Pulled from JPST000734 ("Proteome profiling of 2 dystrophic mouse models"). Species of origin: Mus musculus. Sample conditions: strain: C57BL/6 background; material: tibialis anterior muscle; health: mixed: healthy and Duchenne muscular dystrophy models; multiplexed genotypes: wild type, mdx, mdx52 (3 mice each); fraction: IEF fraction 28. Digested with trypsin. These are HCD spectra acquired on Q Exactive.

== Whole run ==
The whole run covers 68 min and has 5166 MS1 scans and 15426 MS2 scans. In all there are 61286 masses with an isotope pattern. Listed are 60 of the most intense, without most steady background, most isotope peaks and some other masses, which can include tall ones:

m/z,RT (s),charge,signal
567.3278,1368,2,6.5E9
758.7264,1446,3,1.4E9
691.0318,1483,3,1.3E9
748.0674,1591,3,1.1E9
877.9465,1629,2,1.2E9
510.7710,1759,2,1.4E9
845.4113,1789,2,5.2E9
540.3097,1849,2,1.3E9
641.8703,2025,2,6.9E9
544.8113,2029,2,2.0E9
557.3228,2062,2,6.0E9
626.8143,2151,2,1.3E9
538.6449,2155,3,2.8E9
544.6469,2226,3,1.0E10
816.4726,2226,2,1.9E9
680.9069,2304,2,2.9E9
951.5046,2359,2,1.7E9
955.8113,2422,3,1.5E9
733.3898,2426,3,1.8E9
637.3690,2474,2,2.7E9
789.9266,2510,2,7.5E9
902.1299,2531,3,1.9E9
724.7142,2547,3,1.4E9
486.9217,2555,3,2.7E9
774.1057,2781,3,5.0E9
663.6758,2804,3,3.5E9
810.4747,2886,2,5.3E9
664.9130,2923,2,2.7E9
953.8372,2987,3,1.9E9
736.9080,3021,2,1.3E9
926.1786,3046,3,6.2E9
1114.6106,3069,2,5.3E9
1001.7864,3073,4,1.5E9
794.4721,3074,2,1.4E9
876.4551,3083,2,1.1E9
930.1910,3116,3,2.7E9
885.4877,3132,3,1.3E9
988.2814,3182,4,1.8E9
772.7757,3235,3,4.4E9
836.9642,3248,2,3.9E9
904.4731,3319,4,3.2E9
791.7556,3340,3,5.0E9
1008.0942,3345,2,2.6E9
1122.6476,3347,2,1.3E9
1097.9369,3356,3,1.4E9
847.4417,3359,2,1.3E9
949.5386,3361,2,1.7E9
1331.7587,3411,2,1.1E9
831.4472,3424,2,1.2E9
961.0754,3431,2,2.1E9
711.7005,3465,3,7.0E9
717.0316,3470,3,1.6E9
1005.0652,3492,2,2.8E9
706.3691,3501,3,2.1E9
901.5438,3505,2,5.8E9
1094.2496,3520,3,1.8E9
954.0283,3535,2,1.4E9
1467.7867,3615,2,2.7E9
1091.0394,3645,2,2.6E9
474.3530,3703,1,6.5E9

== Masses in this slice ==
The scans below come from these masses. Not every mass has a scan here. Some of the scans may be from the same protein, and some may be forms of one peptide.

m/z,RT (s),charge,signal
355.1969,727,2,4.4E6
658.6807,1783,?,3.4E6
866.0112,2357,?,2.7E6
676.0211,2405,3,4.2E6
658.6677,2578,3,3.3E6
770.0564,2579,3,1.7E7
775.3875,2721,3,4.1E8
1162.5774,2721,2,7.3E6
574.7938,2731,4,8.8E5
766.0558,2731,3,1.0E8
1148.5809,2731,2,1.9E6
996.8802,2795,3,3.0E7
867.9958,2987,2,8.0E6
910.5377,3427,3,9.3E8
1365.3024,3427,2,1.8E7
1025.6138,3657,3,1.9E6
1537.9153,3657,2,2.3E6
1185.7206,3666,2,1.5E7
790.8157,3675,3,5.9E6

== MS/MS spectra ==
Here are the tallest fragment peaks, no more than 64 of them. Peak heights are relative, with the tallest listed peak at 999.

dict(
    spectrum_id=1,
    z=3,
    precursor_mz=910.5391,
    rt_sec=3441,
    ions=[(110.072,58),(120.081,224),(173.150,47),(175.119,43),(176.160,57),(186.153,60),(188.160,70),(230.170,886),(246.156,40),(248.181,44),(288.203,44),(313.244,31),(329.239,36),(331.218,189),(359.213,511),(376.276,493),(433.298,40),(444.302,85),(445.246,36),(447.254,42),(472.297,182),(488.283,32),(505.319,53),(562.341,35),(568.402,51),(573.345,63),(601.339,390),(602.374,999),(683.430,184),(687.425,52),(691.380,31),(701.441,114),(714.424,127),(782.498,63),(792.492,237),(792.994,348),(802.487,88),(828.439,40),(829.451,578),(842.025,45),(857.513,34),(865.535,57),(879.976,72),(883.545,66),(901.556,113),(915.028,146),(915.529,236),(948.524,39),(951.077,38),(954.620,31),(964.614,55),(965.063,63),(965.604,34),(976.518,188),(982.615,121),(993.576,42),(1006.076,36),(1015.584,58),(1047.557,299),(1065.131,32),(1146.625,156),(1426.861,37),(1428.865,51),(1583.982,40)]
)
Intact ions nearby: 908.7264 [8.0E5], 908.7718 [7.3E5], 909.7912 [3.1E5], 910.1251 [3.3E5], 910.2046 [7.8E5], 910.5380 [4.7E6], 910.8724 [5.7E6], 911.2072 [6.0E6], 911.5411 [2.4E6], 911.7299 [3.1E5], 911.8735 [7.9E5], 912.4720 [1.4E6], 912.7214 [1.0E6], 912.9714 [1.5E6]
Ion assignments: 120.081 immonium F, 230.170 whole tag, 331.218 a1, 359.213 b1, 376.276 y1, 444.302 a2, 472.297 b2, 505.319 y2, 568.402 int. PLK(+229.16), 573.345 a3, 601.339 b3, 602.374 y3, 683.430 y4-H2O, 687.425 y8(2+), 701.441 y4, 714.424 b4, 782.498 int. PLK(+229.16)DV, 792.492 y10(2+), 792.994 y10(2+) 13C, 802.487 y5, 829.451 b5, 842.025 y11(2+), 857.513 b11(2+), 883.545 y6-H2O, 901.556 y6, 915.028 b12(2+), 915.529 b12(2+) 13C, 948.524 a6, 951.077 y13(2+), 976.518 b6, 1006.076 b14-H2O(2+), 1047.557 b7, 1065.131 y15(2+), 1146.625 b8, 1583.982 y10
First choice: (+229.16)-EIELDFAVPLK(+229.16)DVTVPEK(+229.16) [almost certain]
Source protein: Titin (Ttn, A2ASS6)

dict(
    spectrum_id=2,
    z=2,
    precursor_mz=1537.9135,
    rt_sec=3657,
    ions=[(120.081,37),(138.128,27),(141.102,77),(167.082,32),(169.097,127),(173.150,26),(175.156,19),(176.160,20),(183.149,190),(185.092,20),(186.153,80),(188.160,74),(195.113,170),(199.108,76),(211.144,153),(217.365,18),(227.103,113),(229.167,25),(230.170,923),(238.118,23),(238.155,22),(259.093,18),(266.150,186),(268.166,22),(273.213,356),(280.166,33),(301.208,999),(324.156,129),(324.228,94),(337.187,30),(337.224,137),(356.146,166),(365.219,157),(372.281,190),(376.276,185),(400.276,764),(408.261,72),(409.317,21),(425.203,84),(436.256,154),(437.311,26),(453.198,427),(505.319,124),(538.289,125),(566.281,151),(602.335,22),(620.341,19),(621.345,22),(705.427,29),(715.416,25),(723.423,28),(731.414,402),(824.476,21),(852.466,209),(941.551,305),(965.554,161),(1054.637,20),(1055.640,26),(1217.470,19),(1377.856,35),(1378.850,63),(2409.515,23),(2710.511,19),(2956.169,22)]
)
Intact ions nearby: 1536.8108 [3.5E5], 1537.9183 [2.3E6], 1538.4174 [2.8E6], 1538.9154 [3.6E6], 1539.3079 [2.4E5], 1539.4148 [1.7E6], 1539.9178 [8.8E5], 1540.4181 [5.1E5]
Ion assignments: 141.102 int. PA-CO, 167.082 int. PS-H2O, 169.097 int. PA, 183.149 int. IP-CO, 185.092 int. PS, 195.113 int. PP, 199.108 int. PE-CO, 211.144 int. IP, 227.103 int. PE, 230.170 whole tag, 259.093 int. EE, 266.150 int. PPA, 268.166 int. PAV, 273.213 a1, 301.208 b1, 324.156 int. PPE, 324.228 int. IPL, 356.146 int. PEE, 365.219 int. PPAV, 372.281 a2, 376.276 y1, 400.276 b2, 436.256 int. PPAVA, 437.311 int. IPLL, 453.198 int. PPEE, 505.319 y2, 566.281 int. PPEEI, 723.423 b5, 731.414 y4, 824.476 a6, 852.466 b6, 941.551 y6, 965.554 b7, 1054.637 y7, 1055.640 y18(2+), 1377.856 y10
First choice: (+229.16)-AVPPEEIPPAVAPSIPLLLPLPEEK(+229.16) [highly likely]
Source protein: Titin (Ttn, A2ASS6)

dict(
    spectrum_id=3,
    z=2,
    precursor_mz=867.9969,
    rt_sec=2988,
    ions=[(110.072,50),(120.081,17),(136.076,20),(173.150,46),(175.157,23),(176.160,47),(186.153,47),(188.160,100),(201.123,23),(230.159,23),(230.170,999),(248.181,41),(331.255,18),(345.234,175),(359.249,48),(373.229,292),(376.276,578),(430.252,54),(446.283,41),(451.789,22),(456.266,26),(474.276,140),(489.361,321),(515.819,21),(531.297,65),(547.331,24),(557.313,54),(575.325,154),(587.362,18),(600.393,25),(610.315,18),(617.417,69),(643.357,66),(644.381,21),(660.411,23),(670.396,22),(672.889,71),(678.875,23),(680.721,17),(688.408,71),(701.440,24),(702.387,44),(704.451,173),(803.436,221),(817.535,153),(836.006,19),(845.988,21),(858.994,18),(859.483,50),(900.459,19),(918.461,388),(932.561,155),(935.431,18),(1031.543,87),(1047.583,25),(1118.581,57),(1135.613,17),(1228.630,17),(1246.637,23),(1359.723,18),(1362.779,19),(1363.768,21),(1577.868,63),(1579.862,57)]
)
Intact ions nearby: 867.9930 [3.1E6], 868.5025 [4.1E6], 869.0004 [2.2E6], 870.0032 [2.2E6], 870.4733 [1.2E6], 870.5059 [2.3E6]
Ion assignments: 201.123 int. IS, 230.170 whole tag, 345.234 a1, 359.249 y1-NH3, 373.229 b1, 376.276 y1, 446.283 a2, 456.266 b2-H2O, 474.276 b2, 489.361 y2, 547.331 a3, 557.313 b3-H2O, 575.325 b3, 600.393 y3-NH3, 617.417 y3, 660.411 a4, 670.396 b4-H2O, 672.889 y10-H2O(2+), 688.408 b4, 704.451 y4, 803.436 b5, 817.535 y5, 858.994 precursor-H2O(2+), 859.483 precursor-NH3(2+), 900.459 b6-H2O, 918.461 b6, 932.561 y6, 1031.543 b7, 1047.583 y7, 1118.581 b8, 1228.630 b9-H2O, 1246.637 b9, 1359.723 b10, 1362.779 y10
First choice: (+229.16)-E(+14.02)TTLDDISQIK(+229.16) [highly likely]
Source protein: Titin (Ttn, A2ASS6)

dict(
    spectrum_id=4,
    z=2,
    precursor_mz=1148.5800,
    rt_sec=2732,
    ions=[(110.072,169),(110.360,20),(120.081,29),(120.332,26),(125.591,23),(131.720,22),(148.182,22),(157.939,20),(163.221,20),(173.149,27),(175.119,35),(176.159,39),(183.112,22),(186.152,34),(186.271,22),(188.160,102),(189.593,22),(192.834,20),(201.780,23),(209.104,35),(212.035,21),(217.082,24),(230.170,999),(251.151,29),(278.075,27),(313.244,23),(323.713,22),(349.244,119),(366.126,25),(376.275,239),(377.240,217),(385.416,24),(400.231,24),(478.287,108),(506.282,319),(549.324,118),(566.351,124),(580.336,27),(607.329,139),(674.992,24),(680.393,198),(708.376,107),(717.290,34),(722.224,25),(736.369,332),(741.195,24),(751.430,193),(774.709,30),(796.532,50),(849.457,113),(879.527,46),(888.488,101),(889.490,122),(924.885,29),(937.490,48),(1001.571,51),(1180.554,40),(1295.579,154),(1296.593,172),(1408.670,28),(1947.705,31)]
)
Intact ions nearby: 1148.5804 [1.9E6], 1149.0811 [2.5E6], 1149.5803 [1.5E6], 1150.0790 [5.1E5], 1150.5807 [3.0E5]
Ion assignments: 110.072 immonium H, 120.081 immonium F, 209.104 int. HA, 217.082 int. SE, 230.170 whole tag, 251.151 int. IH, 349.244 a1, 376.275 y1, 377.240 b1, 478.287 a2, 506.282 b2, 549.324 y2-NH3, 566.351 y2, 607.329 b3, 680.393 y3, 708.376 a4, 736.369 b4, 751.430 y4, 849.457 b5, 888.488 y5, 1001.571 y6, 1180.554 b8, 1295.579 b9, 1296.593 b9 13C, 1408.670 b10
First choice: (+229.16)-FETEISEDDIHANW(+3.99)K(+229.16) [highly likely]
Source protein: Titin (Ttn, A2ASS6)

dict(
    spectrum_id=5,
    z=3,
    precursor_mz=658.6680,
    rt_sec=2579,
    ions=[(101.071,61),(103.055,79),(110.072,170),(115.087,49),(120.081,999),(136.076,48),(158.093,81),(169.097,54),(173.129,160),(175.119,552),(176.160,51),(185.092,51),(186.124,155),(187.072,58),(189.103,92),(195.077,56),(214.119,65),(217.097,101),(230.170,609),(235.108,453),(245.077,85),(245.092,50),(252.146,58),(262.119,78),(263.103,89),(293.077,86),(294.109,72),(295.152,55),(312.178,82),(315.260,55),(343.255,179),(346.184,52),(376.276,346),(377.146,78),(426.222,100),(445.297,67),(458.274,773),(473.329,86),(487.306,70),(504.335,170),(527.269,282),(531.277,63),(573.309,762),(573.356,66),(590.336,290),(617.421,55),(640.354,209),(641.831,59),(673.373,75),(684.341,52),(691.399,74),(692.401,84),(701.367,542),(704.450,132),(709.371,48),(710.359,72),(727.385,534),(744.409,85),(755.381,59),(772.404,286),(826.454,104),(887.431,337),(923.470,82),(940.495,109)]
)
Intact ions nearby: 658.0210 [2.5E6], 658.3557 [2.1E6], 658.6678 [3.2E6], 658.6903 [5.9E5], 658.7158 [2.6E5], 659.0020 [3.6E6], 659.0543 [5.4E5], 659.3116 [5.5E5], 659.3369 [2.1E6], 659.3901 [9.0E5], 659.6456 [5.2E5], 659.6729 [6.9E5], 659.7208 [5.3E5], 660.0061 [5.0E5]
Ion assignments: 101.071 immonium Q, 110.072 immonium H, 120.081 immonium F, 158.093 y1-NH3, 175.119 y1, 186.124 int. NV-CO, 187.072 int. AN(+0.98), 214.119 int. NV, 230.170 whole tag, 235.108 int. N(+0.98)F-CO, 262.119 int. FN, 263.103 int. N(+0.98)F, 295.152 y2-NH3, 312.178 y2, 315.260 a1, 343.255 b1, 377.146 int. N(+0.98)FN, 426.222 y3, 527.269 y4, 573.309 b3, 640.354 y5, 673.373 a4, 684.341 b4-NH3, 701.367 b4, 709.371 y6-H2O, 710.359 y6-NH3, 727.385 y6, 744.409 a5, 755.381 b5-NH3, 772.404 b5, 826.454 y7, 887.431 b6, 923.470 y8-NH3, 940.495 y8
First choice: (+229.16)-LDDQAN(+0.98)FNVSLTNHR [almost certain]
Source protein: Titin (Ttn, A2ASS6)

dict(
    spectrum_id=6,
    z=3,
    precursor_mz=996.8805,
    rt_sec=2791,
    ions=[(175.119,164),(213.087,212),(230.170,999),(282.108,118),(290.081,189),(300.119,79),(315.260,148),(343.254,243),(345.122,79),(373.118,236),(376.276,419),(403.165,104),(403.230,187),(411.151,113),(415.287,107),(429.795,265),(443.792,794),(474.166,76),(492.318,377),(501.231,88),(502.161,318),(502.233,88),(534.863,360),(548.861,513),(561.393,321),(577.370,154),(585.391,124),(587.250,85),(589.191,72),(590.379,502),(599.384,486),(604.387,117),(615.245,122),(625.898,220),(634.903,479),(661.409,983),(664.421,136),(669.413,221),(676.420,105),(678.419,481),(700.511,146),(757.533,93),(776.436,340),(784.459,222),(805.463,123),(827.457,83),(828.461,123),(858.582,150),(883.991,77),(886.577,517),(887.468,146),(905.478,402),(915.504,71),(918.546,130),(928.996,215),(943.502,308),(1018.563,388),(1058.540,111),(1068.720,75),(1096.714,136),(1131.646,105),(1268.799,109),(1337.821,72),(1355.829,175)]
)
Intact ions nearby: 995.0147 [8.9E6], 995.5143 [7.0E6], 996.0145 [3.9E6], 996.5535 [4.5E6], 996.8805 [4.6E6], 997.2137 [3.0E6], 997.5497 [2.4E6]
Ion assignments: 213.087 int. PD, 230.170 whole tag, 282.108 int. SPD-H2O, 290.081 int. C(+57.02)E, 300.119 int. SPD, 315.260 a1, 343.254 b1, 373.118 int. PDC(+57.02), 376.276 y1, 403.165 int. C(+57.02)EI, 415.287 int. K(+229.16)G, 443.792 b4(2+), 492.318 b5(2+), 502.161 int. PDC(+57.02)E, 548.861 b6(2+), 590.379 b7-H2O(2+), 599.384 b7(2+), 604.387 y2, 615.245 int. PDC(+57.02)EI, 625.898 b8-H2O(2+), 634.903 b8(2+), 661.409 y3, 669.413 b9-H2O(2+), 678.419 b9(2+), 700.511 b2, 757.533 b3, 776.436 y4, 784.459 b11(2+), 858.582 a4, 886.577 b4, 887.468 y5-H2O, 905.478 y5, 928.996 b13(2+), 1018.563 y6, 1068.720 a6, 1096.714 b6, 1131.646 y7, 1268.799 b8, 1337.821 b9-H2O, 1355.829 b9
First choice: (+229.16)-LK(+229.16)GEPLTASPDC(+57.02)EIIEDGK(+100.02)K(+229.16) selected as M+1 [highly likely]
Source protein: Titin (Ttn, A2ASS6)

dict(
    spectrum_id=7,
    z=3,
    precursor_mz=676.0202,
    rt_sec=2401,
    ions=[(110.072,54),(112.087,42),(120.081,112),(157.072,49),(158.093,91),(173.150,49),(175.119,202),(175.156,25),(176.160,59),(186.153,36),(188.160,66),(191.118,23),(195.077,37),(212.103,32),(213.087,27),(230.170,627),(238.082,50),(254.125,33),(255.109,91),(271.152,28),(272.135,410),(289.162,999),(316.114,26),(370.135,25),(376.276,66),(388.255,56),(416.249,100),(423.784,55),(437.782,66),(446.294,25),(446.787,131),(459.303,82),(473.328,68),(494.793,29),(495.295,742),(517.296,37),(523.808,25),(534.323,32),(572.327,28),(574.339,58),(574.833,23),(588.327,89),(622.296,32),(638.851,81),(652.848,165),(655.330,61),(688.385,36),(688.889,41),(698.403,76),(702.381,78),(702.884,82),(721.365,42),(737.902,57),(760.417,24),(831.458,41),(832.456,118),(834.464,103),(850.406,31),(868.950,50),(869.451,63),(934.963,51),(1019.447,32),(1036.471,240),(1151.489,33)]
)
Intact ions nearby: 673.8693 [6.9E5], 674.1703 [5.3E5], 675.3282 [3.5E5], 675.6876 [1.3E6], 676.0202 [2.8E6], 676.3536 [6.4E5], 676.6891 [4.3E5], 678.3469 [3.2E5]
Ion assignments: 112.087 immonium R-NH3, 120.081 immonium F, 158.093 y1-NH3, 175.119 y1, 230.170 whole tag, 271.152 y2-H2O, 272.135 y2-NH3, 289.162 y2, 316.114 int. GEE, 388.255 a1, 416.249 b1, 437.782 b3(2+), 495.295 b4(2+), 517.296 b2, 523.808 b5(2+), 574.339 int. TK(+229.16)N(+0.98), 588.327 b6(2+), 622.296 y5, 652.848 b7(2+), 702.381 b8(2+), 702.884 b8(2+) 13C, 721.365 y6, 737.902 b9(2+), 850.406 y7, 868.950 b11(2+), 869.451 b11(2+) 13C, 1019.447 y9-NH3, 1036.471 y9, 1151.489 y10
First choice: (+229.16)-WTK(+229.16)N(+0.98)GEEVAFDNR selected as M+1 [highly likely]
Source protein: Titin (Ttn, A2ASS6)

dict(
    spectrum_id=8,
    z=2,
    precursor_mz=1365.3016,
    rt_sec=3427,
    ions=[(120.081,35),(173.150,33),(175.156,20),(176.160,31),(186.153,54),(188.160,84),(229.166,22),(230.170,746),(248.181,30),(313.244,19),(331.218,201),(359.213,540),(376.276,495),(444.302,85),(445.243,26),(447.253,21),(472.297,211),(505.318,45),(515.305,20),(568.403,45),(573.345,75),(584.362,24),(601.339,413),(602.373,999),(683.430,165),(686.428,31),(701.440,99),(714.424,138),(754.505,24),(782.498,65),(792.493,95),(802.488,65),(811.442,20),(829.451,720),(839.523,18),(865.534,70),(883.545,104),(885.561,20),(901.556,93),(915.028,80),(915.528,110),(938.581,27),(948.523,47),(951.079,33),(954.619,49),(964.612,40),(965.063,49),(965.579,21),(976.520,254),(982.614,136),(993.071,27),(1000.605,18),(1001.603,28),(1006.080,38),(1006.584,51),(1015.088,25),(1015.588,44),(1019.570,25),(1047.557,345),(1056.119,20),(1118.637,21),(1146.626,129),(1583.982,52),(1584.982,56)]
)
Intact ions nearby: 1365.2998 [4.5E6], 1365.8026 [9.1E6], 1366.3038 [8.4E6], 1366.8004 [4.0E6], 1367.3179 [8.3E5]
Same neutral mass as scan 1, at another charge and at about the same time. Shared peaks include that scan's y2, y3, y4, y5, y6, y10, y10(2+) and y13(2+).
Ion assignments: 120.081 immonium F, 230.170 whole tag, 331.218 a1, 359.213 b1, 376.276 y1, 444.302 a2, 472.297 b2, 505.318 y2, 568.403 int. PLK(+229.16), 573.345 a3, 584.362 y3-H2O, 601.339 b3, 602.373 y3, 683.430 y4-H2O, 686.428 a4, 701.440 y4, 714.424 b4, 782.498 int. PLK(+229.16)DV, 792.493 y10(2+), 802.488 y5, 811.442 b5-H2O, 829.451 b5, 883.545 y6-H2O, 901.556 y6, 915.028 b12(2+), 915.528 b12(2+) 13C, 948.523 a6, 951.079 y13(2+), 976.520 b6, 1006.080 b14-H2O(2+), 1006.584 b14-H2O(2+) 13C, 1015.088 b14(2+), 1015.588 b14(2+) 13C, 1047.557 b7, 1118.637 a8, 1146.626 b8, 1583.982 y10, 1584.982 y10 13C
First choice: (+229.16)-EIELDFAVPLK(+229.16)DVTVPEK(+229.16) [almost certain]
Source protein: Titin (Ttn, A2ASS6)

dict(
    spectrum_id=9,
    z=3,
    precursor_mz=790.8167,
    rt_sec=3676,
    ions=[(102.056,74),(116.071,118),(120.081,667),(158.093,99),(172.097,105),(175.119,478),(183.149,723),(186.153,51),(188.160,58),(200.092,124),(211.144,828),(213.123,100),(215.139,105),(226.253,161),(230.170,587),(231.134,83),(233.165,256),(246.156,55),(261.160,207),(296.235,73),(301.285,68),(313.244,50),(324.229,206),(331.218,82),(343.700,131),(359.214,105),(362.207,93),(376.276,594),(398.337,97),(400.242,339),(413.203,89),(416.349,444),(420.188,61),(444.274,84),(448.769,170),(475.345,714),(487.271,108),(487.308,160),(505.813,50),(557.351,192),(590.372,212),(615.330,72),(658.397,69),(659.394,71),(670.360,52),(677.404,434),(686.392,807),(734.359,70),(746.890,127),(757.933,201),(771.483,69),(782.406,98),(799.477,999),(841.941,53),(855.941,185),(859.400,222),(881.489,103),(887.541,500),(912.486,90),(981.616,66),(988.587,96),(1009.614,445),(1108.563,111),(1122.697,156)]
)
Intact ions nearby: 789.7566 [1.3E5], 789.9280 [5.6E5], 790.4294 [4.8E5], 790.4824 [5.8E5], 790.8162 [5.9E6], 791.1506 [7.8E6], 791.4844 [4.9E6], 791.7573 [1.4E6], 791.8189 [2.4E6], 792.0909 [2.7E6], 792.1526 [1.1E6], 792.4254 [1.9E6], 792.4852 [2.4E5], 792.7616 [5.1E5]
Ion assignments: 102.056 immonium E, 120.081 immonium F, 183.149 int. LP-CO, 211.144 int. LP, 215.139 int. IT, 230.170 whole tag, 233.165 int. IF-CO, 261.160 int. IF, 324.229 int. LPL, 343.700 b3(2+), 362.207 int. FIT, 376.276 y1, 400.242 b4(2+), 413.203 int. PLSD, 444.274 y6(2+), 448.769 b5(2+), 475.345 y2, 557.351 b2, 590.372 y3, 658.397 a3, 659.394 y4-H2O, 677.404 y4, 686.392 b3, 771.483 a4, 799.477 b4, 887.541 y6, 981.616 a6, 988.587 y7, 1009.614 b6, 1122.697 b7
First choice: (+229.16)-VK(+100.02)ELPLIFITPLSDVK(+229.16) [highly likely]
Source protein: Titin (Ttn, A2ASS6)

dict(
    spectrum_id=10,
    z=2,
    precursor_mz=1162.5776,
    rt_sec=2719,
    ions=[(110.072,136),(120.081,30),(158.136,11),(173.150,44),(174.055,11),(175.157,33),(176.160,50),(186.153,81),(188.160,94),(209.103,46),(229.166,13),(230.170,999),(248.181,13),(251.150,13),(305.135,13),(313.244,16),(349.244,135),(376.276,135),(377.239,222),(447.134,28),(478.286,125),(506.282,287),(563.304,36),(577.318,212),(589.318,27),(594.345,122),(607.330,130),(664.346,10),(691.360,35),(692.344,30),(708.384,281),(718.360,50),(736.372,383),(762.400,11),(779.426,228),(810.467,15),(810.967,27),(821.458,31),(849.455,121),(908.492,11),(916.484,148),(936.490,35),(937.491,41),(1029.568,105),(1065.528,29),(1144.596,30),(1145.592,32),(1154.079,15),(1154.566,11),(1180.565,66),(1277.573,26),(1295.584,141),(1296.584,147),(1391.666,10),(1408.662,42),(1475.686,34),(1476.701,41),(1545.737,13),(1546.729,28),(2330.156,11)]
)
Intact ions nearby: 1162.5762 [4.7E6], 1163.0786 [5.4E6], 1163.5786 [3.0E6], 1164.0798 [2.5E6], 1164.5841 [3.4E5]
Compared with scan 4, the neutral mass is about 28.00 Da heavier. The peaks in common include scan 4's b2, b3, b4, b5, b8, b9, b10 and y1. Shifted by that mass: that scan's y2 to 594.345, y3 to 708.384, y4 to 779.426, y5 to 916.484, y6 to 1029.568.
Ion assignments: 110.072 immonium H, 120.081 immonium F, 209.103 int. HA, 230.170 whole tag, 251.150 int. IH, 349.244 a1, 376.276 y1, 377.239 b1, 447.134 int. SEDD, 478.286 a2, 506.282 b2, 577.318 y2-NH3, 589.318 b3-H2O, 594.345 y2, 607.330 b3, 691.360 y3-NH3, 708.384 y3, 718.360 b4-H2O, 736.372 b4, 762.400 y4-NH3, 779.426 y4, 821.458 a5, 849.455 b5, 908.492 a6, 916.484 y5, 936.490 b6, 937.491 b6 13C, 1029.568 y6, 1065.528 b7, 1144.596 y7, 1145.592 y7 13C, 1180.565 b8, 1277.573 b9-H2O, 1295.584 b9, 1296.584 b9 13C, 1408.662 b10, 1475.686 y10, 1476.701 y10 13C, 1545.737 b11
First choice: (+229.16)-FETEISEDDIHANW(+31.99)K(+229.16) [highly likely]
Source protein: Titin (Ttn, A2ASS6)

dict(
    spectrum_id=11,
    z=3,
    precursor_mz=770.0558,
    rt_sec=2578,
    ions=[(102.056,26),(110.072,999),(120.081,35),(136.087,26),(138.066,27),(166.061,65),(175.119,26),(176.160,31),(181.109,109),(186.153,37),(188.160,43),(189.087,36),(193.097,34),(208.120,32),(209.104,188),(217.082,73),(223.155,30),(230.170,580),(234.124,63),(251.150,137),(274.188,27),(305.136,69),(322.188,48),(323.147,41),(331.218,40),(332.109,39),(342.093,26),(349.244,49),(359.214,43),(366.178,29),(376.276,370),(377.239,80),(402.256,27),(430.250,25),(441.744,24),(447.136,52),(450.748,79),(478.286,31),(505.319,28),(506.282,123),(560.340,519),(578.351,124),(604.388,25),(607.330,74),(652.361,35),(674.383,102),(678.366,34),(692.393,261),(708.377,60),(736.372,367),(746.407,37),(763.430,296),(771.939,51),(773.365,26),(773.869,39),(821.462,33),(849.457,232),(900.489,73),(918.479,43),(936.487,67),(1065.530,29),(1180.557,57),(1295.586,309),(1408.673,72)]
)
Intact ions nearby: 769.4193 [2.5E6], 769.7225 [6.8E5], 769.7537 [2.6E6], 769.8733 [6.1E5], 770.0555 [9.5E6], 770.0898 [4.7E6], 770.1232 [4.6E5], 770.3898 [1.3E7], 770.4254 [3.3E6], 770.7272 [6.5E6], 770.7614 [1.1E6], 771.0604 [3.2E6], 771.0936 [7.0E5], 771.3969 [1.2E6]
Relative to scan 4, this peptide measures about 12.00 Da heavier. The peaks in common include scan 4's b2, b3, b4, b5, b8, b9, b10 and y1. Moved by the same mass: that scan's y2 to 578.351, y3 to 692.393, y4 to 763.430, y5 to 900.489.
Ion assignments: 102.056 immonium E, 110.072 immonium H, 120.081 immonium F, 181.109 int. HA-CO, 189.087 int. SE-CO, 209.104 int. HA, 217.082 int. SE, 223.155 int. IH-CO, 230.170 whole tag, 251.150 int. IH, 322.188 int. IHA, 323.147 int. HAN, 332.109 int. SED, 349.244 a1, 366.178 int. DIH, 376.276 y1, 377.239 b1, 447.136 int. SEDD, 450.748 y5(2+), 478.286 a2, 506.282 b2, 560.340 y2-H2O, 578.351 y2, 607.330 b3, 674.383 y3-H2O, 692.393 y3, 708.377 a4, 736.372 b4, 746.407 y4-NH3, 763.430 y4, 773.365 b11(2+), 773.869 b11(2+) 13C, 821.462 a5, 849.457 b5, 900.489 y5, 918.479 b6-H2O, 936.487 b6, 1065.530 b7, 1180.557 b8, 1295.586 b9, 1408.673 b10
First choice: (+229.16)-FETEISEDDIHANW(+15.99)K(+229.16) [highly likely]
Source protein: Titin (Ttn, A2ASS6)

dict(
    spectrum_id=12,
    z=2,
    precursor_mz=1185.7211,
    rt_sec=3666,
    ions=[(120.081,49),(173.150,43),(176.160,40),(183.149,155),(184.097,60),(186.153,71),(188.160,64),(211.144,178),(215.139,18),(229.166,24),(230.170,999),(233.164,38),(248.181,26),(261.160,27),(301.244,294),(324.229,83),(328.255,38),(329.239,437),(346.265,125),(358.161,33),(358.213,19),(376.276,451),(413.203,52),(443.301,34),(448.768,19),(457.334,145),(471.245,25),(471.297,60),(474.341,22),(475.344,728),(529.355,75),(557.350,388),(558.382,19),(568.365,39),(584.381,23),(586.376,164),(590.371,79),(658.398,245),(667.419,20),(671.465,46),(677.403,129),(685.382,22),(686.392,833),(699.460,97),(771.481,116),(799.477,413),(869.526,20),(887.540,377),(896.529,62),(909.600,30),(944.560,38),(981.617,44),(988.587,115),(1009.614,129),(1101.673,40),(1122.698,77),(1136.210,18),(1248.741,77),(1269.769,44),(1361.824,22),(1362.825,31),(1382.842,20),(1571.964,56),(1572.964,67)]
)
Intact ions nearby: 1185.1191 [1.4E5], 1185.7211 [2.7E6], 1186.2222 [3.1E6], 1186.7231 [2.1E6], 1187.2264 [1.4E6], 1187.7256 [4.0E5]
Same neutral mass as scan 9, in a different charge state and at about the same time. Recurring here: that scan's b6, b7, y1, y2, y3, y4, y6 and y7.
Ion assignments: 120.081 immonium F, 183.149 int. LP-CO, 211.144 int. LP, 215.139 int. IT, 230.170 whole tag, 233.164 int. IF-CO, 261.160 int. IF, 301.244 a1, 324.229 int. LPL, 329.239 b1, 358.161 int. K(+100.02)E, 376.276 y1, 413.203 int. PLSD, 457.334 y2-H2O, 471.245 int. K(+100.02)EL, 471.297 int. PLIF, 475.344 y2, 529.355 a2, 557.350 b2, 584.381 int. PLIFI, 590.371 y3, 658.398 a3, 677.403 y4, 686.392 b3, 771.481 a4, 799.477 b4, 869.526 y6-H2O, 887.540 y6, 896.529 b5, 981.617 a6, 988.587 y7, 1009.614 b6, 1101.673 y8, 1122.698 b7, 1248.741 y9, 1269.769 b8, 1361.824 y10, 1362.825 y10 13C, 1382.842 b9, 1571.964 y12, 1572.964 y12 13C
First choice: (+229.16)-VK(+100.02)ELPLIFITPLSDVK(+229.16) [highly likely]
Source protein: Titin (Ttn, A2ASS6)

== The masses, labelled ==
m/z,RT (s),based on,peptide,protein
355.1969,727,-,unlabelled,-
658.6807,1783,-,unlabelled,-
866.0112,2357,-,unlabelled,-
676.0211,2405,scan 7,(+229.16)-WTK(+229.16)N(+0.98)GEEVAFDNR selected as M+1,Ttn
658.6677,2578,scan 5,(+229.16)-LDDQAN(+0.98)FNVSLTNHR,Ttn
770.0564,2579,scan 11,(+229.16)-FETEISEDDIHANW(+15.99)K(+229.16),Ttn
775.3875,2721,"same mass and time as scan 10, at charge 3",(+229.16)-FETEISEDDIHANW(+31.99)K(+229.16),Ttn
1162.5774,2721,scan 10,(+229.16)-FETEISEDDIHANW(+31.99)K(+229.16),Ttn
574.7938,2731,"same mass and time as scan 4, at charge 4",(+229.16)-FETEISEDDIHANW(+3.99)K(+229.16),Ttn
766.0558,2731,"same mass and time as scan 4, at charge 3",(+229.16)-FETEISEDDIHANW(+3.99)K(+229.16),Ttn
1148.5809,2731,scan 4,(+229.16)-FETEISEDDIHANW(+3.99)K(+229.16),Ttn
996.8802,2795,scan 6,(+229.16)-LK(+229.16)GEPLTASPDC(+57.02)EIIEDGK(+100.02)K(+229.16) selected as M+1,Ttn
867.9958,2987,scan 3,(+229.16)-E(+14.02)TTLDDISQIK(+229.16),Ttn
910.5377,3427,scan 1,(+229.16)-EIELDFAVPLK(+229.16)DVTVPEK(+229.16),Ttn
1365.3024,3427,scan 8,(+229.16)-EIELDFAVPLK(+229.16)DVTVPEK(+229.16),Ttn
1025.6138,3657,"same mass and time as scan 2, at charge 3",(+229.16)-AVPPEEIPPAVAPSIPLLLPLPEEK(+229.16),Ttn
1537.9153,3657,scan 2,(+229.16)-AVPPEEIPPAVAPSIPLLLPLPEEK(+229.16),Ttn
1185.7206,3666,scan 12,(+229.16)-VK(+100.02)ELPLIFITPLSDVK(+229.16),Ttn
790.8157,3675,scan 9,(+229.16)-VK(+100.02)ELPLIFITPLSDVK(+229.16),Ttn

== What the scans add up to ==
- Scans 1, 2, 3, 4, 5, 6, 7, 8, 9, 10, 11 and 12: 8 peptides of Titin (Ttn, A2ASS6). These scans cover residues 9839-9863, 13272-13289, 13423-13433, 13574-13593, 13624-13639, 13915-13929, 14492-14506 and 14555-14567 of its 35213 residues.